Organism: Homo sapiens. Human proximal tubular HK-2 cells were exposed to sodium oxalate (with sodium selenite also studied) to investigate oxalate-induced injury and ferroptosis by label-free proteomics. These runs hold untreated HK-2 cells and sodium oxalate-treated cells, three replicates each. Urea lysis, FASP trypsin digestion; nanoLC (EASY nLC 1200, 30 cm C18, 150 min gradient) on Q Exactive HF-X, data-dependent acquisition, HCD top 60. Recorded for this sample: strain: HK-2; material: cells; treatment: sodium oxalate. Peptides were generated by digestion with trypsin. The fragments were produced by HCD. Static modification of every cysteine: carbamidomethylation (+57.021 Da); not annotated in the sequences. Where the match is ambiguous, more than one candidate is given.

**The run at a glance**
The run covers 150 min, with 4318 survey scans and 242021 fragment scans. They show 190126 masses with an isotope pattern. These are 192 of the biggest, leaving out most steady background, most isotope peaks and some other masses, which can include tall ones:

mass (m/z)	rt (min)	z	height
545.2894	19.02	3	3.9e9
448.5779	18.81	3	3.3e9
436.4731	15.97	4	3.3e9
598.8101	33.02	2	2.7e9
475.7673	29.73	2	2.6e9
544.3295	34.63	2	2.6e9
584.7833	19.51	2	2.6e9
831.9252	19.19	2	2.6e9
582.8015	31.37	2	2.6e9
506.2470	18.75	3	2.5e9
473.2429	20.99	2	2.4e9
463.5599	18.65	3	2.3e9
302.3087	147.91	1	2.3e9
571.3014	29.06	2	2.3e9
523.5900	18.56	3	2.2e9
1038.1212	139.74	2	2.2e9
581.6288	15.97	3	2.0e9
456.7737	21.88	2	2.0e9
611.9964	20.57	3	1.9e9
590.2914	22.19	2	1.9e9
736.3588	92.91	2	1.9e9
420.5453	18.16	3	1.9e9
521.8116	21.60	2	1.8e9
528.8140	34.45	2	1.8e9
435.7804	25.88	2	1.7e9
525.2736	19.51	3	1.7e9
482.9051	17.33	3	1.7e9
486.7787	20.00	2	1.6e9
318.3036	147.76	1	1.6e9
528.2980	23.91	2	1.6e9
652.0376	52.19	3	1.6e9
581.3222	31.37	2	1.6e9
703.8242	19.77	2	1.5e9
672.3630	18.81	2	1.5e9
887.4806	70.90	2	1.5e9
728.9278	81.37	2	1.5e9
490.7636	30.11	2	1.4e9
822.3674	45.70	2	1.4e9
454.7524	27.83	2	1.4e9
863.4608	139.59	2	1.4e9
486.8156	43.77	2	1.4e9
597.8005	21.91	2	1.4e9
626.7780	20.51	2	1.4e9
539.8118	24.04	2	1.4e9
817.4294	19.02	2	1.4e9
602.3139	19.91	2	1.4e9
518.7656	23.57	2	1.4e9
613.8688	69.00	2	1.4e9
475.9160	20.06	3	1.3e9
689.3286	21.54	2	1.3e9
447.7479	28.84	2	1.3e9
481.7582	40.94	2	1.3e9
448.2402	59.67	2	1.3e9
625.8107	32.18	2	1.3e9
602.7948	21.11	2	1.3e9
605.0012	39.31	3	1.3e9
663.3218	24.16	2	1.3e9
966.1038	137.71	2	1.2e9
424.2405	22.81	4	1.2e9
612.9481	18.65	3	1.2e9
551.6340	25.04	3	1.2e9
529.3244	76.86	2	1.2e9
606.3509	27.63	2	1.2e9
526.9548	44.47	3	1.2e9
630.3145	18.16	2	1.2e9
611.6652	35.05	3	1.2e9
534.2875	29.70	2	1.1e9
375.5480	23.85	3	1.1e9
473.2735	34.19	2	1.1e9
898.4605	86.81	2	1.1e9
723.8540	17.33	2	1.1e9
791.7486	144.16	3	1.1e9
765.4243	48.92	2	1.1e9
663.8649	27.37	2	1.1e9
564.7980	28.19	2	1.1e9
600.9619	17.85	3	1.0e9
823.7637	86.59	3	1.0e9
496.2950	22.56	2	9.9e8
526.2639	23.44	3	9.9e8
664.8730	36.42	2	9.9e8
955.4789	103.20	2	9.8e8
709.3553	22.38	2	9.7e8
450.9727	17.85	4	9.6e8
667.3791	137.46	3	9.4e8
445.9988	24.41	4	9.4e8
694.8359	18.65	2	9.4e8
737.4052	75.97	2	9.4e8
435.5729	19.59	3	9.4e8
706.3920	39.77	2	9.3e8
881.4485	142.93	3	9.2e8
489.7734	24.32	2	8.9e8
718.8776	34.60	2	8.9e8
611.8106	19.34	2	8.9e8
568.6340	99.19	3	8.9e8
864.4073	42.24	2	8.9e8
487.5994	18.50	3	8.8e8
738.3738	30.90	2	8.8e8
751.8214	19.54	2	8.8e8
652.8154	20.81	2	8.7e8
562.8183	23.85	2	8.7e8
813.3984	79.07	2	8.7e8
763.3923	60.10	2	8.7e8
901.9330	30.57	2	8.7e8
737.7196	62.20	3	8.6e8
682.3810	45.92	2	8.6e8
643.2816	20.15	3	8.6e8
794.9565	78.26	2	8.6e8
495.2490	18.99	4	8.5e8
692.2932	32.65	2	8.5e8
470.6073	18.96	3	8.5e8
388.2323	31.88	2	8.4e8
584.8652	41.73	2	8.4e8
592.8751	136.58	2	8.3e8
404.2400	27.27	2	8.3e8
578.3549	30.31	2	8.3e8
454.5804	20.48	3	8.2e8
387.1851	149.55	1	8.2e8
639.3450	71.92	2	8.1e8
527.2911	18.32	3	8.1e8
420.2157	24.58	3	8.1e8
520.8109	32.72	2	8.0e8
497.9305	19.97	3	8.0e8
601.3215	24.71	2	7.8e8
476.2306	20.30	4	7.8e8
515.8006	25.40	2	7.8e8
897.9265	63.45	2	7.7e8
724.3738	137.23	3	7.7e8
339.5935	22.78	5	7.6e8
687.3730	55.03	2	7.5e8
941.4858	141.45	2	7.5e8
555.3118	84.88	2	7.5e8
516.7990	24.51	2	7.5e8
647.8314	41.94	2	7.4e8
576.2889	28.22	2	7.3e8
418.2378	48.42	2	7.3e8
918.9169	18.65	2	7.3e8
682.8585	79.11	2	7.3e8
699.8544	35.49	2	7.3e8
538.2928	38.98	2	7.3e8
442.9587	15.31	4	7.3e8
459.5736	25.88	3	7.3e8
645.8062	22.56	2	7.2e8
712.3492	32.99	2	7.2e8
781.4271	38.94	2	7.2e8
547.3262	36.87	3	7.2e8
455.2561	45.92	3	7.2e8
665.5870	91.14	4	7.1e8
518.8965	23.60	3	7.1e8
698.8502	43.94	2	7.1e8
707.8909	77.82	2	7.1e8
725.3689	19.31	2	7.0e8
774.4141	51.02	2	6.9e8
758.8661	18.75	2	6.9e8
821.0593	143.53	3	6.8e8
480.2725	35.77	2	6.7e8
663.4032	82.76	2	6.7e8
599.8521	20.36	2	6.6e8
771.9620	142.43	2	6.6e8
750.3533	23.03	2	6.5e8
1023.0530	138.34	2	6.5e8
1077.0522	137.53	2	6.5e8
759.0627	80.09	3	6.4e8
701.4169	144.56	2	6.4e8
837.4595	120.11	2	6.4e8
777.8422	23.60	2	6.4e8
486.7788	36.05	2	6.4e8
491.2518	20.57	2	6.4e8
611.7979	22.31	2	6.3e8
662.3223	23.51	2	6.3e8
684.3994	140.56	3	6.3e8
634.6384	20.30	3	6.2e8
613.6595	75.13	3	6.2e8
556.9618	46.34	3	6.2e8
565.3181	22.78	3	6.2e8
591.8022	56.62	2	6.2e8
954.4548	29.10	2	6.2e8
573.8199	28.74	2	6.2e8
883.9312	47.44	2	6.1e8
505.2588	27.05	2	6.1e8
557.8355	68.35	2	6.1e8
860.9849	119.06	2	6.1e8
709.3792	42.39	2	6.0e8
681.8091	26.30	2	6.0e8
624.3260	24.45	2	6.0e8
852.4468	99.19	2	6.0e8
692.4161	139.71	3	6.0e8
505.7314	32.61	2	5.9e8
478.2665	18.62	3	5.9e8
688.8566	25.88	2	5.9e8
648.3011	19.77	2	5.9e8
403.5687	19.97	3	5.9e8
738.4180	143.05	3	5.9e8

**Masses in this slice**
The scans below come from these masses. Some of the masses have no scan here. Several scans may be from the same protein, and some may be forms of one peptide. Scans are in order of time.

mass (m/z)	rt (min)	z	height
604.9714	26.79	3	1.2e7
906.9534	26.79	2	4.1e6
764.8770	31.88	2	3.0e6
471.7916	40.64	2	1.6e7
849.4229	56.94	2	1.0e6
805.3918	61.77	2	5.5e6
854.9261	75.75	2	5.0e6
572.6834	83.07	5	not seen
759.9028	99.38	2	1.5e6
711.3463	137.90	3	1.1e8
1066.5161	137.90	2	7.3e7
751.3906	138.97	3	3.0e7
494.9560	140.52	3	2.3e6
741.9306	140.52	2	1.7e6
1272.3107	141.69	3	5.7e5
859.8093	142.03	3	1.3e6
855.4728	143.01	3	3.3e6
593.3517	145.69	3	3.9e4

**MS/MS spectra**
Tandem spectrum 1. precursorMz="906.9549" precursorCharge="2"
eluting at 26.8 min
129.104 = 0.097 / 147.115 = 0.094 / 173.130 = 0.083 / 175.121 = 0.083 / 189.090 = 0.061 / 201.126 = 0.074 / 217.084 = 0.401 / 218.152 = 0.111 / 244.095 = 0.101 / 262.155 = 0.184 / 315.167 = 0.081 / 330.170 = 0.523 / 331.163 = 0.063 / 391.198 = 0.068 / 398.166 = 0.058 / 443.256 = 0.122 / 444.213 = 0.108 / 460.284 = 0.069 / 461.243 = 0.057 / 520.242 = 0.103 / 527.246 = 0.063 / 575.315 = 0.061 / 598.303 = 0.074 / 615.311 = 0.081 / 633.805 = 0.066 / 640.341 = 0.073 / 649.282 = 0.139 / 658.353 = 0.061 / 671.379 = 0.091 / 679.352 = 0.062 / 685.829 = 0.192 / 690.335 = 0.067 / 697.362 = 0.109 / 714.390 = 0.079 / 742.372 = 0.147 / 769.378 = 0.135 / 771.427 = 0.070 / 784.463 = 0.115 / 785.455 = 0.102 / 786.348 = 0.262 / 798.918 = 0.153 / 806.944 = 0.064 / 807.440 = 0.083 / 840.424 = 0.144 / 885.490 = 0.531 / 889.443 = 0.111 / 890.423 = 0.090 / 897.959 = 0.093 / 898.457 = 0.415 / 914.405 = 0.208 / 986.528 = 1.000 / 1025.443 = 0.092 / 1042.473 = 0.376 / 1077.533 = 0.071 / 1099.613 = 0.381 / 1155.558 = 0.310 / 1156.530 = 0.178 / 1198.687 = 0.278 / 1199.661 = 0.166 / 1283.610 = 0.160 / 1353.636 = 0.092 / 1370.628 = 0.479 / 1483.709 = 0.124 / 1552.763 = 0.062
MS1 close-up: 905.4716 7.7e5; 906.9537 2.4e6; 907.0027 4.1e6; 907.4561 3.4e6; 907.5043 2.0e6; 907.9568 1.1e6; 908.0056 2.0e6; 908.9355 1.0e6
First choice: SELLSQLQQHEEESR, 0.99
Fragment matches:
173.130 → internal-LS-CO
175.121 → y1+
189.090 → a2+
201.126 → internal-LS
217.084 → b2+
262.155 → y2+
330.170 → b3+
391.198 → y3+
443.256 → b4+
520.242 → y4+
633.805 → y10-NH3++
640.341 → b6-H2O+
649.282 → y5+
658.353 → b6+
685.829 → y11++
742.372 → y12++
771.427 → b7+
786.348 → y6+
798.918 → y13++
897.959 → parent-H2O++
914.405 → y7+
1025.443 → y8-NH3+
1042.473 → y8+
1155.558 → y9+
1283.610 → y10+
1353.636 → y11-NH3+
1370.628 → y11+
1483.709 → y12+

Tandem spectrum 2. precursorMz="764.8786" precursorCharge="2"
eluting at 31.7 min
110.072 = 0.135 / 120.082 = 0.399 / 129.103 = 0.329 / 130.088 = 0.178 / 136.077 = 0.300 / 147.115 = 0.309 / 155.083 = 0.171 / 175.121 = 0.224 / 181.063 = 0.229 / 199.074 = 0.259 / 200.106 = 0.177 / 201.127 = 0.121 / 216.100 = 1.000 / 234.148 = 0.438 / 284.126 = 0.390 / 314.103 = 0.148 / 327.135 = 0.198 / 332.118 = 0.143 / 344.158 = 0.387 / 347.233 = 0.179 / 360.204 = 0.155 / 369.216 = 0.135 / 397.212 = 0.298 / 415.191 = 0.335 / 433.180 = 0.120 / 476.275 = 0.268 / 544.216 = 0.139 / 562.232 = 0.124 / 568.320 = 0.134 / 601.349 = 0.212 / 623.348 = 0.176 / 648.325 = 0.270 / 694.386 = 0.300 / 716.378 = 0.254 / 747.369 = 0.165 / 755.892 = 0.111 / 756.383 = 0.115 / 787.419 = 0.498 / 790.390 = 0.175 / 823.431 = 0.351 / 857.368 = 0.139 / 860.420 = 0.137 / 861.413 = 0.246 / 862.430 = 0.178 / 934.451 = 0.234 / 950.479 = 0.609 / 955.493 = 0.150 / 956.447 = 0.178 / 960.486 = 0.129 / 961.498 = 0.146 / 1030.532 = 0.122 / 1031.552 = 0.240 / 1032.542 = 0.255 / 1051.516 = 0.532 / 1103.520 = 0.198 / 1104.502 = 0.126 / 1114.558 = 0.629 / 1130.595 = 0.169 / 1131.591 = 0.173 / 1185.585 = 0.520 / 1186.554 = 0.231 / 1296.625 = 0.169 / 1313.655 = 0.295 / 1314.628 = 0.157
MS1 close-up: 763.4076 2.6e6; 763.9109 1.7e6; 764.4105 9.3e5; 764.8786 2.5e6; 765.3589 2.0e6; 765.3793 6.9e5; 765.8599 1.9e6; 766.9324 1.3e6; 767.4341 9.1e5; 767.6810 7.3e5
First choice: SQQAYQEAFEISK, 0.99
Fragment matches:
120.082 → immonium F
129.103 → y1-H2O+
130.088 → y1-NH3+
136.077 → immonium Y
147.115 → y1+
199.074 → b2-NH3+
200.106 → internal-QA
201.127 → internal-IS
216.100 → b2+
234.148 → y2+
327.135 → b3-NH3+
344.158 → b3+
347.233 → y3+
476.275 → y4+
623.348 → y5+
648.325 → y11-H2O++
694.386 → y6+
823.431 → y7+
1114.558 → y9+
1185.585 → y10+
1296.625 → y11-NH3+
1313.655 → y11+

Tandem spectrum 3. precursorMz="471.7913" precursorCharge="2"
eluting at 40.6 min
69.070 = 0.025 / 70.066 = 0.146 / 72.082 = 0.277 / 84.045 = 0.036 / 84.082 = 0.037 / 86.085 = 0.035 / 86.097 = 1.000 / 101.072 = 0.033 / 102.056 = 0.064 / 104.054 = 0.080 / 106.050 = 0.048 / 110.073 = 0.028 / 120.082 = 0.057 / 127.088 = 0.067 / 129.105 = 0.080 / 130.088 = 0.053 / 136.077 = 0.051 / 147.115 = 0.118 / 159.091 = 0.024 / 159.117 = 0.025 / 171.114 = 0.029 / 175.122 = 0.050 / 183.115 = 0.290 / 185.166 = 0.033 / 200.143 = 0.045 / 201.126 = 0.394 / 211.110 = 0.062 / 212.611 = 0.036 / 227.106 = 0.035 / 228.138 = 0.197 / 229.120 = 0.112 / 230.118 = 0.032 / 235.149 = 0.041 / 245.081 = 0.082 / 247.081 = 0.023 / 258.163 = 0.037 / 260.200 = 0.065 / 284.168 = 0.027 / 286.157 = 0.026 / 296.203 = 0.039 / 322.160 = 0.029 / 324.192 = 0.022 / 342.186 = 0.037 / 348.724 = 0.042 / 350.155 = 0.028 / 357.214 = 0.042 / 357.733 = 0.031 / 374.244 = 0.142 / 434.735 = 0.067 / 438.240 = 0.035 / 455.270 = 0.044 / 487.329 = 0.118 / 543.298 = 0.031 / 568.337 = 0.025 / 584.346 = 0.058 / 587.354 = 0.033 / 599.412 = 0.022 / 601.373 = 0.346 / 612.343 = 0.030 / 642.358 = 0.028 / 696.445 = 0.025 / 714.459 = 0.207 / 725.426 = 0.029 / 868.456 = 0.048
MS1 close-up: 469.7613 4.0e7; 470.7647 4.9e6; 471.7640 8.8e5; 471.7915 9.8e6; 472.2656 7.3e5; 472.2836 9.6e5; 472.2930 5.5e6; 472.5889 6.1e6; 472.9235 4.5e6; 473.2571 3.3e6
First choice: EVININLK, 0.99
Fragment matches:
72.082 → immonium V
84.045 → immonium E-H2O
84.082 → immonium K-NH3
86.097 → immonium L/I
102.056 → a1+
129.105 → y1-H2O+
130.088 → y1-NH3+
147.115 → y1+
200.143 → internal-IN-CO
201.126 → a2+
211.110 → b2-H2O+
228.138 → internal-IN
229.120 → b2+
260.200 → y2+
324.192 → b3-H2O+
357.214 → y3-NH3+
357.733 → y6++
374.244 → y3+
438.240 → b4-H2O+
487.329 → y4+
584.346 → y5-NH3+
601.373 → y5+
714.459 → y6+

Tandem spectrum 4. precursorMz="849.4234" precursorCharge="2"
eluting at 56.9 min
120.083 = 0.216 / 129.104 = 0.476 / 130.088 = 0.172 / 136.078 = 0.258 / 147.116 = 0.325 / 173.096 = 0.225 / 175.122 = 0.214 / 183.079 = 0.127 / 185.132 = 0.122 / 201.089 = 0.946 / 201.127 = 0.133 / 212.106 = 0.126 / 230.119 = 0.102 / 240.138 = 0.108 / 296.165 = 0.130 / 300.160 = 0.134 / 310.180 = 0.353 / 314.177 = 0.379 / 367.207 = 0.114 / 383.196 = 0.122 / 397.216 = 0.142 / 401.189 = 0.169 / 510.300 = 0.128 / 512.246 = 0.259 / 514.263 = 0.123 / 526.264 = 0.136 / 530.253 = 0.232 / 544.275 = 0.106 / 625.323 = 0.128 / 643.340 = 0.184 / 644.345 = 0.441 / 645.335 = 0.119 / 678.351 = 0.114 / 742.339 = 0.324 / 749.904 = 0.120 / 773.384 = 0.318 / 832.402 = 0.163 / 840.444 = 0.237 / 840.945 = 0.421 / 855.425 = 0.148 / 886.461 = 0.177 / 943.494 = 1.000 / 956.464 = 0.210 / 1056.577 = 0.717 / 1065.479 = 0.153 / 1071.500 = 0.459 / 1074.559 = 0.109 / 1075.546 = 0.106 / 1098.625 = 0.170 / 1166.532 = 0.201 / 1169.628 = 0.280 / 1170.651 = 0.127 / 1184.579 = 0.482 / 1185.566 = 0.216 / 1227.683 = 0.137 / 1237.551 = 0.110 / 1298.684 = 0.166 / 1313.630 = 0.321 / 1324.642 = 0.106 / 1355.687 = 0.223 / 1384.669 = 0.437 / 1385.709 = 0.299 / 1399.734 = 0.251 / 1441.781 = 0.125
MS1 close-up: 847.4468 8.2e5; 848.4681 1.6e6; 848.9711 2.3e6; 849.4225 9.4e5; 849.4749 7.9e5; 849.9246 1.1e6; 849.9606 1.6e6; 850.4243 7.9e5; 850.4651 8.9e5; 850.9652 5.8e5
First choice: EAIAELDTLSEESYK, 0.99
Fragment matches:
129.104 → y1-H2O+
130.088 → y1-NH3+
136.078 → immonium Y
147.116 → y1+
173.096 → a2+
183.079 → b2-H2O+
201.089 → b2+
296.165 → b3-H2O+
310.180 → y2+
314.177 → b3+
367.207 → b4-H2O+
397.216 → y3+
514.263 → b5+
526.264 → y4+
742.339 → y6+
855.425 → y7+
956.464 → y8+
1071.500 → y9+
1184.579 → y10+
1313.630 → y11+
1384.669 → y12+

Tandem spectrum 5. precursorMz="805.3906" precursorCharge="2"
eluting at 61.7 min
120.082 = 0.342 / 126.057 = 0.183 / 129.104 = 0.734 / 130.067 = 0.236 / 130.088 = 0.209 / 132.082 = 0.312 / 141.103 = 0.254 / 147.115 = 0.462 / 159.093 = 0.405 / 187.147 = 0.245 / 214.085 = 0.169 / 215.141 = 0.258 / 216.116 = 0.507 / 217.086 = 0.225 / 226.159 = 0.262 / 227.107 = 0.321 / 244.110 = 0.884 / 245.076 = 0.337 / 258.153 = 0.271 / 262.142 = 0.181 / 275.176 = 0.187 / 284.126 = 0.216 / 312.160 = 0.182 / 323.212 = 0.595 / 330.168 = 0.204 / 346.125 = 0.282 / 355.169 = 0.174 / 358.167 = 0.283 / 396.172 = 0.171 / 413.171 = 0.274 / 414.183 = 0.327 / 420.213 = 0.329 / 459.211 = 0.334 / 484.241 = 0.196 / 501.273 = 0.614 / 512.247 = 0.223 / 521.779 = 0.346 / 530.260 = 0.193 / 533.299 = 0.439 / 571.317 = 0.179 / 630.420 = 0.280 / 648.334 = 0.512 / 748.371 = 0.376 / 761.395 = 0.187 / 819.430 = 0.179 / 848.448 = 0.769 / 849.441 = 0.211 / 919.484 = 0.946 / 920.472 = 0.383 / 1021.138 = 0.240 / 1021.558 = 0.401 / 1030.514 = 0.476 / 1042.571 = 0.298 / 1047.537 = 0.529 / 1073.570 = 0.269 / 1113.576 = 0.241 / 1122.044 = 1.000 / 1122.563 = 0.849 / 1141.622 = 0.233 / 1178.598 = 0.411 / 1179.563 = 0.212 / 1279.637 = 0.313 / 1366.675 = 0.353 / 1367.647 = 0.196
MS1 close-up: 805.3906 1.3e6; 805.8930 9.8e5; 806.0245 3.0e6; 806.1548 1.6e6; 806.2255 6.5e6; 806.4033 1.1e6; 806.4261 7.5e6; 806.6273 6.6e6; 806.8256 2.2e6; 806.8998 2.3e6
First choice: GWSTMQASLDLGTDK, 0.99
Fragment matches:
129.104 → y1-H2O+
130.088 → y1-NH3+
147.115 → y1+
159.093 → immonium W
216.116 → a2+
244.110 → b2+
262.142 → y2+
414.183 → b4-H2O+
420.213 → y4+
533.299 → y5+
648.334 → y6+
848.448 → y8+
919.484 → y9+
1030.514 → y10-NH3+
1047.537 → y10+
1178.598 → y11+
1279.637 → y12+
1366.675 → y13+

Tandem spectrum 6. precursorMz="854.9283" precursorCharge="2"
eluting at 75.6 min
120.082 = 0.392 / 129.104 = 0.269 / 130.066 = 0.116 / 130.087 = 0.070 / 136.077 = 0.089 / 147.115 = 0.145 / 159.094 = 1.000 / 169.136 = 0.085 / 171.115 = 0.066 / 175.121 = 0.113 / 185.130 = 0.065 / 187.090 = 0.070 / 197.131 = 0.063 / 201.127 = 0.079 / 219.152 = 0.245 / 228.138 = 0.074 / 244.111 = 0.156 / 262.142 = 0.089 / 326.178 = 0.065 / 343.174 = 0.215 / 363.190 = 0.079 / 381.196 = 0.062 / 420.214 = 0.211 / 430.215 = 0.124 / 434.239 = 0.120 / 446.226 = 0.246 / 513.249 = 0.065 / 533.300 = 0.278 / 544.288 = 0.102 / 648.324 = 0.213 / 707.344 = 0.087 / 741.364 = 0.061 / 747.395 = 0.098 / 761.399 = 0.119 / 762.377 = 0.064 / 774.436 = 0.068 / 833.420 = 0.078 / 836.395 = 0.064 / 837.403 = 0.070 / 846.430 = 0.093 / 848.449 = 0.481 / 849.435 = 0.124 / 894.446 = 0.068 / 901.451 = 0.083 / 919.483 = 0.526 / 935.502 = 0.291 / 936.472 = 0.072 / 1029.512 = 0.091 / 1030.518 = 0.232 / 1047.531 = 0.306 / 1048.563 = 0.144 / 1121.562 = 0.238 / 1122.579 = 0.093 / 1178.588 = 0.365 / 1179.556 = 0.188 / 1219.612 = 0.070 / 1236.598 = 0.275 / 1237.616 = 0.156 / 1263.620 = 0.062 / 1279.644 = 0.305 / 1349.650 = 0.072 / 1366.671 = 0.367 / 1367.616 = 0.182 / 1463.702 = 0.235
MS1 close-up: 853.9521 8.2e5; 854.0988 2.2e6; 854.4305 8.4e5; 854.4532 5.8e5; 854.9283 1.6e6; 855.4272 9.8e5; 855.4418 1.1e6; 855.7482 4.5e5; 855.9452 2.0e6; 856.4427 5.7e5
Against scan 5, the neutral mass is about 99.08 Da heavier. The peaks in common include that scan's y5+, y6+, y8+, y9+, y10+, y11+, y12+ and y13+.
First choice: VGWSTMQASLDLGTDK, 0.99
Fragment matches:
129.104 → a2+
130.087 → y1-NH3+
147.115 → y1+
159.094 → immonium W
171.115 → internal-LG
201.127 → internal-SL
244.111 → internal-GW
262.142 → y2+
343.174 → b3+
363.190 → y3+
420.214 → y4+
430.215 → b4+
513.249 → b5-H2O+
533.300 → y5+
648.324 → y6+
761.399 → y7+
848.449 → y8+
901.451 → y9-H2O+
919.483 → y9+
1029.512 → y10-H2O+
1030.518 → y10-NH3+
1047.531 → y10+
1178.588 → y11+
1279.644 → y12+
1349.650 → y13-NH3+
1366.671 → y13+

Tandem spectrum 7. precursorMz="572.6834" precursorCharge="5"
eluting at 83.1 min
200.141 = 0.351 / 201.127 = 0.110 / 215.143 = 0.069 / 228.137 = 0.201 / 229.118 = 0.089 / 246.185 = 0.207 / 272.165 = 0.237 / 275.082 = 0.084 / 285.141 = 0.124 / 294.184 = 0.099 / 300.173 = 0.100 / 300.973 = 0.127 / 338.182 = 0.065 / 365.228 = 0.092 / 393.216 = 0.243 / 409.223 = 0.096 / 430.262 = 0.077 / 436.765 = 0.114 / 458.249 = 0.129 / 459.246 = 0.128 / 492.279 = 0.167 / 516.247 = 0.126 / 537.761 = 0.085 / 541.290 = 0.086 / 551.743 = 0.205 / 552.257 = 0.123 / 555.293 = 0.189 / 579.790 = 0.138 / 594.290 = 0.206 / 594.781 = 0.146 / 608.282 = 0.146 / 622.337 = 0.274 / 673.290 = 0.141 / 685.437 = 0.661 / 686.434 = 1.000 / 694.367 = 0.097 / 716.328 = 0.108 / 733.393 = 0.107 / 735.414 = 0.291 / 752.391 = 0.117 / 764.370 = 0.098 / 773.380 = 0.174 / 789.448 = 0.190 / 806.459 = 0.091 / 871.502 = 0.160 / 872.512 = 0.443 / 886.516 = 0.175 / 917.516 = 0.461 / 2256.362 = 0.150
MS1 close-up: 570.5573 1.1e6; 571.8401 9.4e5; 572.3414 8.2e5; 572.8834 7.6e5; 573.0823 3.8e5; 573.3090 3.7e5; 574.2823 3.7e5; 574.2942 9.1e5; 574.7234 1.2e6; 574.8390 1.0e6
First choice: HFEQMKDDAIVCNIGHFDVEIDVK, 0.90
Fragment matches:
246.185 → y2+
285.141 → b2+
409.223 → y7++
551.743 → b9++
579.790 → y10++
608.282 → b10++
673.290 → b5+
764.370 → y13-H2O++
773.380 → y13++

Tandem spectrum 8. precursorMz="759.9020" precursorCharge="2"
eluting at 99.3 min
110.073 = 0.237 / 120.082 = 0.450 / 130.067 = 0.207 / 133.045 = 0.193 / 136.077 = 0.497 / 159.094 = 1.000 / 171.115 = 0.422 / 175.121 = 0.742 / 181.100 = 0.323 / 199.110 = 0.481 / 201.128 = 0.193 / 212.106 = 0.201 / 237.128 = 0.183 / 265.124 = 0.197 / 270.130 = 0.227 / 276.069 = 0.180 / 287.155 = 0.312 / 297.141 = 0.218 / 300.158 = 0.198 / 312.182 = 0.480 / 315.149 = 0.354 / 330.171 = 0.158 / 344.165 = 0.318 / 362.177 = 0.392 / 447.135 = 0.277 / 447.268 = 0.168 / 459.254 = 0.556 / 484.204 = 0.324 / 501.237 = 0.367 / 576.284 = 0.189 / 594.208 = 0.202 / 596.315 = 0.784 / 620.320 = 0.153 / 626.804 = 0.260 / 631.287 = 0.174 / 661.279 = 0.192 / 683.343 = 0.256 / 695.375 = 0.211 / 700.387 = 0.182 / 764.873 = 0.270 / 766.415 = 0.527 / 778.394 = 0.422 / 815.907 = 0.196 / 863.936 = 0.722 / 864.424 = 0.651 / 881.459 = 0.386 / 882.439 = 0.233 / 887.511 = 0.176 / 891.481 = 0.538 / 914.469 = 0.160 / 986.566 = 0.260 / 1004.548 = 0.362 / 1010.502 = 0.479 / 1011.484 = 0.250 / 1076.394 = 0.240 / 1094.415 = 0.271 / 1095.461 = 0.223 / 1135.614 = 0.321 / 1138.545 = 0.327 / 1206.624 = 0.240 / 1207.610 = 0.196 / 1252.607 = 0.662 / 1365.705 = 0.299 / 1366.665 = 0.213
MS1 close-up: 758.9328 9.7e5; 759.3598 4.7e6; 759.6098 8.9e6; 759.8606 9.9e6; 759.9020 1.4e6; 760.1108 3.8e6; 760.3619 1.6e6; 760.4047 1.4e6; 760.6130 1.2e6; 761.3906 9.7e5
First choice: NPTAMLLSASNMLR, 0.99
Fragment matches:
175.121 → y1+
212.106 → b2+
620.320 → y5+
778.394 → y7+
881.459 → b9-H2O+
882.439 → b9-NH3+
891.481 → y8+
986.566 → y9-H2O+
1004.548 → y9+
1135.614 → y10+
1206.624 → y11+

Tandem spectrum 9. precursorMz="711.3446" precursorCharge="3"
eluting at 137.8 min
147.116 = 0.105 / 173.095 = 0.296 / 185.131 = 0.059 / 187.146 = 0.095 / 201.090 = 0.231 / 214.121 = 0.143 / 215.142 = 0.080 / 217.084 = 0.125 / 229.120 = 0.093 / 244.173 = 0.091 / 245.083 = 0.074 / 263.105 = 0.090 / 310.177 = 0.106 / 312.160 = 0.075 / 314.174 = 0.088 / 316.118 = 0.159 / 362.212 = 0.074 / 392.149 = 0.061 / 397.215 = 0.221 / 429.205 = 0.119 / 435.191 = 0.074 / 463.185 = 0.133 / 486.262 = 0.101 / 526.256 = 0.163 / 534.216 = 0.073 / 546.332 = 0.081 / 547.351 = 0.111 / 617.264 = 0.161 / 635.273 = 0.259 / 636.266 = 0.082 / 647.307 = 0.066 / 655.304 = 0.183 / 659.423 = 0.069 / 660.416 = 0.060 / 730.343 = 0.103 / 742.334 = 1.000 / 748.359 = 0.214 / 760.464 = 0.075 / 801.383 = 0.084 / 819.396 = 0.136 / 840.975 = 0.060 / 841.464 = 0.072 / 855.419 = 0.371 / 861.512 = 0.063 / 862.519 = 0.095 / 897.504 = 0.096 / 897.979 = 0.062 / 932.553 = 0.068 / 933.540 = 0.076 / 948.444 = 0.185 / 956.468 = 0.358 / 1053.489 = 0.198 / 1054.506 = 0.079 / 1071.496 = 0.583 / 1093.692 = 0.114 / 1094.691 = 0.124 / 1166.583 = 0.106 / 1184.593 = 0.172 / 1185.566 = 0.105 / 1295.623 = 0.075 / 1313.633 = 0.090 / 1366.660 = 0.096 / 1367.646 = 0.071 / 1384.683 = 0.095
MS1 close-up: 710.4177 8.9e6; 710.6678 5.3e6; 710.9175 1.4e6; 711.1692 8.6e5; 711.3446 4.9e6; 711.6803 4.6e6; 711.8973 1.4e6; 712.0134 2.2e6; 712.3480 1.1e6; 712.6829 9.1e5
Against scan 4, the neutral mass is about 434.18 Da heavier. Shared peaks include scan 4's y4+, y6+, y7+, y8+, y9+, y10+, y11+ and y12+. Shifted by that mass: that scan's b2+ to 635.273 (b6+ here), b3+ to 748.359 (b7+ here), b5+ to 948.444 (b9+ here).
First choice: TAFDEAIAELDTLSEESYK, 0.99
Fragment matches:
147.116 → y1+
173.095 → b2+
185.131 → internal-AI
187.146 → internal-TL-CO
201.090 → internal-EA
215.142 → internal-TL
217.084 → internal-DT
229.120 → internal-LD
263.105 → internal-FD
310.177 → y2+
314.174 → internal-EAI
316.118 → internal-DEA
392.149 → internal-FDE
397.215 → y3+
429.205 → internal-DEAI
435.191 → b4+
463.185 → internal-AFDE
526.256 → y4+
617.264 → b6-H2O+
635.273 → b6+
655.304 → y5+
730.343 → b7-H2O+
742.334 → y6+
748.359 → b7+
801.383 → b8-H2O+
819.396 → b8+
855.419 → y7+
948.444 → b9+
956.468 → y8+
1053.489 → y9-H2O+
1071.496 → y9+
1166.583 → y10-H2O+
1184.593 → y10+
1295.623 → y11-H2O+
1313.633 → y11+
1366.660 → y12-H2O+
1367.646 → y12-NH3+
1384.683 → y12+

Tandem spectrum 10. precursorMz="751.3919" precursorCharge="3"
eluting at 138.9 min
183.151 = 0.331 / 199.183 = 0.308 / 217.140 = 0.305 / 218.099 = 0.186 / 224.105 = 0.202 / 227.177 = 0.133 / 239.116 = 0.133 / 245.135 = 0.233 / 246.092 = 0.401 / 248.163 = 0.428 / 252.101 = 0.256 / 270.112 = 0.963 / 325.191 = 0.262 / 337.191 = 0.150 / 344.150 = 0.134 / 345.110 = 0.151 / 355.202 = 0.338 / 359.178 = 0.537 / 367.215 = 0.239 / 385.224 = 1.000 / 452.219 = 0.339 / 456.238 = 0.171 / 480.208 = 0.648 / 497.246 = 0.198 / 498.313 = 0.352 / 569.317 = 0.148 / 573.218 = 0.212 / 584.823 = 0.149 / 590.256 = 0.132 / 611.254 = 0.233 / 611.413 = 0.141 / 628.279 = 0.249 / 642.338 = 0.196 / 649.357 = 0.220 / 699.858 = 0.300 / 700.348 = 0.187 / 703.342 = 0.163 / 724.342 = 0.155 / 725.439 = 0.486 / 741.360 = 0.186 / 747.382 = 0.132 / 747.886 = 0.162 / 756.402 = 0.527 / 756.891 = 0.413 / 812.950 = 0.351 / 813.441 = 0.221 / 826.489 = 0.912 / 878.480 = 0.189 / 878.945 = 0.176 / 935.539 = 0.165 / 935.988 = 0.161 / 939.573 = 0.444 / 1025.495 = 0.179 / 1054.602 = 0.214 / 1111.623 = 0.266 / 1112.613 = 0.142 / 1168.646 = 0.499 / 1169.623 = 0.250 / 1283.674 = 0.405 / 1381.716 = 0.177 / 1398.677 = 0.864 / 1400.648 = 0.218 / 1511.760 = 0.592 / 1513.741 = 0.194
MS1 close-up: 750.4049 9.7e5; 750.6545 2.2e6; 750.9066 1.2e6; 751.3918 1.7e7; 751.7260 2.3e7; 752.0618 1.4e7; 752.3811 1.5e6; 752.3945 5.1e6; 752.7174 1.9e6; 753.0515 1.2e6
First choice: DGPLNMILDDGGDLTNLIHTK, 0.99
Fragment matches:
199.183 → internal-IL-CO
217.140 → internal-MI-CO
218.099 → internal-NM-CO
227.177 → internal-IL
239.116 → internal-HT
245.135 → internal-MI
246.092 → internal-NM
248.163 → y2+
252.101 → b3-H2O+
270.112 → b3+
325.191 → internal-PLN
344.150 → internal-LDD
345.110 → internal-DDGG
359.178 → internal-LNM
367.215 → y3-H2O+
385.224 → y3+
480.208 → b5-NH3+
497.246 → b5+
498.313 → y4+
569.317 → internal-PLNMI
584.823 → y11++
611.254 → b6-NH3+
628.279 → b6+
642.338 → y12++
699.858 → y13++
724.342 → b7-NH3+
725.439 → y6+
741.360 → b7+
747.382 → y14-H2O++
747.886 → y14-NH3++
756.402 → y14++
812.950 → y15++
826.489 → y7+
939.573 → y8+
1054.602 → y9+
1111.623 → y10+
1168.646 → y11+
1283.674 → y12+

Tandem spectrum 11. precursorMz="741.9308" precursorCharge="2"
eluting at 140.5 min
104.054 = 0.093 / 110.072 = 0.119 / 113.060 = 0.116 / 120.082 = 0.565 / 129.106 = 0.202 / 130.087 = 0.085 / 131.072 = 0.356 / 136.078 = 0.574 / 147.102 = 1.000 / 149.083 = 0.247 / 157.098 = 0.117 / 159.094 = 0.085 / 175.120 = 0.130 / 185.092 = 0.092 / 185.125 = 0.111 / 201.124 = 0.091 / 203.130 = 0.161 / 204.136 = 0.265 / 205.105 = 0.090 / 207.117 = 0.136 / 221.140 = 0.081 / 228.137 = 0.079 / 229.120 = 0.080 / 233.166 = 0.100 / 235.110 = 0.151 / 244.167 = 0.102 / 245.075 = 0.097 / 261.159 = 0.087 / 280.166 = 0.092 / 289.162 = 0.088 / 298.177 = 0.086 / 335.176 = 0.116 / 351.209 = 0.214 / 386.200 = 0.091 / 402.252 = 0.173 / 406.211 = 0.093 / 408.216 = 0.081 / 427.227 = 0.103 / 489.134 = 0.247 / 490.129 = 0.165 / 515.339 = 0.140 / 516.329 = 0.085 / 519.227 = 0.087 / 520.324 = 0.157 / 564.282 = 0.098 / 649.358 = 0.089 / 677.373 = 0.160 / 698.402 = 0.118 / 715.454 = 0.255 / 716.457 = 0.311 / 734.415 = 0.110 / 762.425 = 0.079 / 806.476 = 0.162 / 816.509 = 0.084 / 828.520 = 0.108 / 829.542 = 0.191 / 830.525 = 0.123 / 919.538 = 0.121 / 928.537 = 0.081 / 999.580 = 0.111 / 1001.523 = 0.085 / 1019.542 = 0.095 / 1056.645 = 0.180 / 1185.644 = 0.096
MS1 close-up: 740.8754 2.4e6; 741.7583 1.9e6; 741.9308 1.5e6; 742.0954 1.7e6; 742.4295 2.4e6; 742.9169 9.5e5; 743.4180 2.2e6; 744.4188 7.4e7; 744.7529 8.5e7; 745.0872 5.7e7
First choice: SPLEHILQTLFGK, 0.99
Fragment matches:
110.072 → immonium H
120.082 → immonium F
130.087 → y1-NH3+
157.098 → a2+
185.092 → b2+
204.136 → y2+
280.166 → b3-H2O+
298.177 → b3+
351.209 → y3+
564.282 → b5+
677.373 → b6+
698.402 → y12++
806.476 → y7+
1001.523 → b9-H2O+
1019.542 → b9+
1185.644 → y10+

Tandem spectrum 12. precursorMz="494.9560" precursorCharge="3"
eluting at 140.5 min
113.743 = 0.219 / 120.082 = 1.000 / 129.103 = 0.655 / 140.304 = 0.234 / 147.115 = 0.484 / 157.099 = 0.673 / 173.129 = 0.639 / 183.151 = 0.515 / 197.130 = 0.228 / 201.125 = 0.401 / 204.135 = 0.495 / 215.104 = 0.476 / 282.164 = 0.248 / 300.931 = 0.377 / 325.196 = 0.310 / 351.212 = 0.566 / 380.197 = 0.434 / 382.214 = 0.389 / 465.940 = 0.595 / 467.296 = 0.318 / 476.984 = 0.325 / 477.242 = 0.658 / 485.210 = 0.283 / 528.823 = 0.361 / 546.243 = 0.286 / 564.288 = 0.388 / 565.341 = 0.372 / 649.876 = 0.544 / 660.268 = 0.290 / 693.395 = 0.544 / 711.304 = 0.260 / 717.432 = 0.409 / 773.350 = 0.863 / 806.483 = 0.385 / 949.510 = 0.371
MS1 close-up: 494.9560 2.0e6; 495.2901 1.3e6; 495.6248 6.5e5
The same neutral mass as scan 11, at another charge and at about the same time. Recurring here: scan 11's b5+, y2+, y3+ and y7+.
First choice: SPLEHILQTLFGK, 0.99
Fragment matches:
120.082 → immonium F
129.103 → y1-H2O+
147.115 → y1+
157.099 → a2+
204.135 → y2+
351.212 → y3+
380.197 → internal-LEH
465.940 → y12+++
528.823 → y9++
564.288 → b5+
565.341 → y5+
649.876 → y11++
693.395 → y6+
806.483 → y7+

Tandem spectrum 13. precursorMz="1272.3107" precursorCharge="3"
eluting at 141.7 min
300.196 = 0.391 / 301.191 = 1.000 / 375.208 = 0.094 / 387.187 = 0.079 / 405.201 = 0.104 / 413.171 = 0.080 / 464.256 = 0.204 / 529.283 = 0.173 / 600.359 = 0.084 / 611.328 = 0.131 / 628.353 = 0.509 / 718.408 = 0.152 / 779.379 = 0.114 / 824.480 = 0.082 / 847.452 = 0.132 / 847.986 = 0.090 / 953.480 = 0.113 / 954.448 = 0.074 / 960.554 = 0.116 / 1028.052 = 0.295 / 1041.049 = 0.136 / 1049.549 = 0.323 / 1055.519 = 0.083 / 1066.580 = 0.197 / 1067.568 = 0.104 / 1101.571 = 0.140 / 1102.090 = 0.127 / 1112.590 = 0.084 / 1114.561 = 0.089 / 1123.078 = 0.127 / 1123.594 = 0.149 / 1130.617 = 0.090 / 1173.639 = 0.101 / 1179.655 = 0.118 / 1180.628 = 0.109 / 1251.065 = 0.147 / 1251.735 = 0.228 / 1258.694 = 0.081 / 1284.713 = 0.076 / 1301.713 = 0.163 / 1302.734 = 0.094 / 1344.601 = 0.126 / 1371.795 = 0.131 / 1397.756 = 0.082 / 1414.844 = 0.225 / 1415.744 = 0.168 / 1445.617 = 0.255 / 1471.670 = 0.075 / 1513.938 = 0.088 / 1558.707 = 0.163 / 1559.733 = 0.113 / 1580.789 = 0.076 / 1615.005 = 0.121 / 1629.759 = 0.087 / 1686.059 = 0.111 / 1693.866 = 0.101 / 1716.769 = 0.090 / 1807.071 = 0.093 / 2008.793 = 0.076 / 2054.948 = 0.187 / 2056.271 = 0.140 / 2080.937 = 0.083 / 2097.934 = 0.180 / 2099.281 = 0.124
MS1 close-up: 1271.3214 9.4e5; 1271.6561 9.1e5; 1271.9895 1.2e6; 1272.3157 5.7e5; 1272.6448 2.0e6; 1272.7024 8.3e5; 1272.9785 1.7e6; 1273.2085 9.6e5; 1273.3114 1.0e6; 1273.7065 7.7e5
First choice: NPFGLVPVLENSQGQLIYESAITCEYLDEAYPGK, 0.90
Fragment matches:
301.191 → y3+
464.256 → y4+
529.283 → b5+
600.359 → a6+
611.328 → b6-NH3+
628.353 → b6+
824.480 → b8+
1049.549 → b10-NH3+
1055.519 → y9+
1066.580 → b10+
1180.628 → b11+
1344.601 → y11+
1445.617 → y12+
1558.707 → y13+
1580.789 → b15+
1629.759 → y14+
1693.866 → b16+
1716.769 → y15+

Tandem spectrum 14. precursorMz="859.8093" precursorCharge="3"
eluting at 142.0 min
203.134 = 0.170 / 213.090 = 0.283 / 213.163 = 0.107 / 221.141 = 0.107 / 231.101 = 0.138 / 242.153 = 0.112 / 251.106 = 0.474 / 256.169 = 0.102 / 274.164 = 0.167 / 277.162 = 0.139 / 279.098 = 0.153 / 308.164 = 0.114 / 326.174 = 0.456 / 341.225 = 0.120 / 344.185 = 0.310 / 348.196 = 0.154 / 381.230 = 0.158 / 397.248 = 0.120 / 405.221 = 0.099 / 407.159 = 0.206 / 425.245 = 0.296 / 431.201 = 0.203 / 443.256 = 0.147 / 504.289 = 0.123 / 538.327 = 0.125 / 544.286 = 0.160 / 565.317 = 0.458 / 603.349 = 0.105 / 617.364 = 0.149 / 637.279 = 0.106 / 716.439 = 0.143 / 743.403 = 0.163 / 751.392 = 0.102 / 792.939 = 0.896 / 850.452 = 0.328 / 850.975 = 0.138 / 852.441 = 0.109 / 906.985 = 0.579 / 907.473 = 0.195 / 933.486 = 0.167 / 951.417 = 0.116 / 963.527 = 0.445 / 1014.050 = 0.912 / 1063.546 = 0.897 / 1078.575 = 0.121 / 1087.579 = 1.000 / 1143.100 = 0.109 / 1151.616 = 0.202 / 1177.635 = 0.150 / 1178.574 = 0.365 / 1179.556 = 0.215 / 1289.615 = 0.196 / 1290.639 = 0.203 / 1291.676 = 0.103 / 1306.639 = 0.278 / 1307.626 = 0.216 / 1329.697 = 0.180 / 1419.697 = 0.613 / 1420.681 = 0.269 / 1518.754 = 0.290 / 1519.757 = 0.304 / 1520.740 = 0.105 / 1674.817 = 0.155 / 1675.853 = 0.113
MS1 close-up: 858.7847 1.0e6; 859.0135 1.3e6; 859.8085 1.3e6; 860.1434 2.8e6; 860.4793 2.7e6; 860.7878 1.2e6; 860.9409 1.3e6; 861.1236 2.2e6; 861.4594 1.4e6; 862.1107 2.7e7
First choice: ETLVLYALGVVLQDPNTWPSPHK, 0.99
Fragment matches:
213.090 → b2-H2O+
231.101 → b2+
242.153 → internal-ALG
256.169 → internal-GVV
326.174 → b3-H2O+
341.225 → internal-VLQ
344.185 → b3+
348.196 → internal-LYA
381.230 → y3+
405.221 → internal-YALG
425.245 → b4-H2O+
443.256 → b4+
538.327 → b5-H2O+
565.317 → y5+
751.392 → y6+
852.441 → y7+
1063.546 → y9+
1178.574 → y10+
1289.615 → y11-NH3+
1306.639 → y11+

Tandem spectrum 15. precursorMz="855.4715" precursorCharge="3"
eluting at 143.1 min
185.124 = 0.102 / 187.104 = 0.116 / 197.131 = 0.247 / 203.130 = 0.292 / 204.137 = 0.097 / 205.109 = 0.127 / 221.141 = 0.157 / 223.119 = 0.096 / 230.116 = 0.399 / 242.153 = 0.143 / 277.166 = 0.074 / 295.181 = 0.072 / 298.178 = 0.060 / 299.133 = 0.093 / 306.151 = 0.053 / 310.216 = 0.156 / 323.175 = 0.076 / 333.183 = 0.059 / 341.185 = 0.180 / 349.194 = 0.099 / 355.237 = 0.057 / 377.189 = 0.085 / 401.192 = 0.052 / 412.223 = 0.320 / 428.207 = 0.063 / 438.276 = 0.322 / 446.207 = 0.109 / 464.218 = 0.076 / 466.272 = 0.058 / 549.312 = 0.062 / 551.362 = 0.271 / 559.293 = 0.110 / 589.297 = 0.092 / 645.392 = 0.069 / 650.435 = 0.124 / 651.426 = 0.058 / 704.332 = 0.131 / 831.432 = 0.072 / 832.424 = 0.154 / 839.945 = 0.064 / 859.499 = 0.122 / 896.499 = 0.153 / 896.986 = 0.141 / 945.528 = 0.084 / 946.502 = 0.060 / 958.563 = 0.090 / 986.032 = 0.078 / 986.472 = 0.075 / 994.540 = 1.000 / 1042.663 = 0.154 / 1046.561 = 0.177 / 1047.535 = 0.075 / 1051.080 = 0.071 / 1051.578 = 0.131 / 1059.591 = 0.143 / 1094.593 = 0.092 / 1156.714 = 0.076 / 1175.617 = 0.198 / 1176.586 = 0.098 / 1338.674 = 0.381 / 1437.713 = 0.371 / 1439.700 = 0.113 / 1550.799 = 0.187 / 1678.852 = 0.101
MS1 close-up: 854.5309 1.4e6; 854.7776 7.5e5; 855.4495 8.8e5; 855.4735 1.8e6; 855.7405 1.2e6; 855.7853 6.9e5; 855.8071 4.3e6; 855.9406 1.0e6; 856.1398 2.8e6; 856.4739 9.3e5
First choice: TGAFSIPVIQIVYETLKDQQEGK, 0.99
Fragment matches:
197.131 → internal-PV
204.137 → y2+
230.116 → b3+
242.153 → internal-IQ
298.178 → internal-SIP
310.216 → internal-IPV
333.183 → y3+
355.237 → internal-IQI
377.189 → b4+
438.276 → internal-PVIQ
446.207 → b5-H2O+
464.218 → b5+
551.362 → internal-PVIQI
559.293 → b6-H2O+
589.297 → y5+
704.332 → y6+
831.432 → y14-NH3++
832.424 → y7+
839.945 → y14++
896.499 → y15++
945.528 → y8+
986.032 → y17-NH3++
994.540 → y17++
1046.561 → y9+
1051.080 → y18++
1051.578 → y18++ M+1
1094.593 → y19++
1175.617 → y10+
1338.674 → y11+
1437.713 → y12+
1550.799 → y13+
1678.852 → y14+

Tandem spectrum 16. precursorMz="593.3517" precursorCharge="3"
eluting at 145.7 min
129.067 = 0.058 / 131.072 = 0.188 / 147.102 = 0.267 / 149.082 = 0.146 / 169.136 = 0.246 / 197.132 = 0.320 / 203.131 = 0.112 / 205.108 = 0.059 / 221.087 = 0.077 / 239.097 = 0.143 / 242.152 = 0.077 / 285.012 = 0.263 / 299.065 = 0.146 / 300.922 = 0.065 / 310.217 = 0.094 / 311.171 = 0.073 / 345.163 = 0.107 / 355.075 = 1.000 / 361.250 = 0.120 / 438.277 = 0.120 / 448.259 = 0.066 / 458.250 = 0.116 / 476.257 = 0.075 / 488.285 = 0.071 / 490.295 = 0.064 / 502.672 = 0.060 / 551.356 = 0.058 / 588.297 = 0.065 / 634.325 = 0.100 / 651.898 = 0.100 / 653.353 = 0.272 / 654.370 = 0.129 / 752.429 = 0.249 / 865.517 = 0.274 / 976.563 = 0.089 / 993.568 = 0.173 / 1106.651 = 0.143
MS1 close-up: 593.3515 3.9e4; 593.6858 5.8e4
First choice: GAFSIPVIQIVYETLK, 0.99
Fragment matches:
129.067 → b2+
310.217 → internal-IPV
345.163 → b4-H2O+
361.250 → y3+
438.277 → internal-PVIQ
448.259 → a5+
458.250 → b5-H2O+
476.257 → b5+
488.285 → y8-H2O++
490.295 → y4+
651.898 → y11++
653.353 → y5+
654.370 → b7-H2O+
752.429 → y6+
865.517 → y7+
976.563 → y8-NH3+
993.568 → y8+
1106.651 → y9+

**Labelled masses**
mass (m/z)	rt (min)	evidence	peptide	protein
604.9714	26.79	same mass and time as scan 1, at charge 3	SELLSQLQQHEEESR	MRPS31
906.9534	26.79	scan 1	SELLSQLQQHEEESR	MRPS31
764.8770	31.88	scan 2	SQQAYQEAFEISK	YWHAZ (or a close relative)
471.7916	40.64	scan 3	EVININLK	GSTO1
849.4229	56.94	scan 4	EAIAELDTLSEESYK	YWHAZ
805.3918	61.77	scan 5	GWSTMQASLDLGTDK	DDX1
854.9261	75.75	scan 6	VGWSTMQASLDLGTDK	DDX1
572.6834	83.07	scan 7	HFEQMKDDAIVCNIGHFDVEIDVK	AHCY
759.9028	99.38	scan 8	NPTAMLLSASNMLR	IDH3B
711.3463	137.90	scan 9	TAFDEAIAELDTLSEESYK	YWHAZ
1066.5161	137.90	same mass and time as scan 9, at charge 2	TAFDEAIAELDTLSEESYK	YWHAZ
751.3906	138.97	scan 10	DGPLNMILDDGGDLTNLIHTK	AHCY
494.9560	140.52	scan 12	SPLEHILQTLFGK	DIDO1
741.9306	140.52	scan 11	SPLEHILQTLFGK	DIDO1
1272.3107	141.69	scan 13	NPFGLVPVLENSQGQLIYESAITCEYLDEAYPGK	GSTO1
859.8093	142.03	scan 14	ETLVLYALGVVLQDPNTWPSPHK	CYP20A1
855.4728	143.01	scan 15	TGAFSIPVIQIVYETLKDQQEGK	DDX1
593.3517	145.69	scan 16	GAFSIPVIQIVYETLK	DDX1

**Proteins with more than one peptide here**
- Scans 2, 4 and 9: 3 peptides of 14-3-3 protein zeta/delta (YWHAZ, P63104). These scans cover residues 145-157 and 194-212 of its 245 residues. 1 of the peptides could also come from a close relative.
- Scans 3 and 13: 2 peptides of Glutathione S-transferase omega-1 (GSTO1, P78417). These scans cover residues 50-57 and 67-100 of its 241 residues.
- Scans 5, 6, 15 and 16: 4 peptides of ATP-dependent RNA helicase DDX1 (DDX1, Q92499). These scans cover residues 53-75 and 147-162 of its 740 residues.
- Scans 7 and 10: 2 peptides of Adenosylhomocysteinase (AHCY, P23526). These scans cover residues 122-142 and 286-309 of its 432 residues.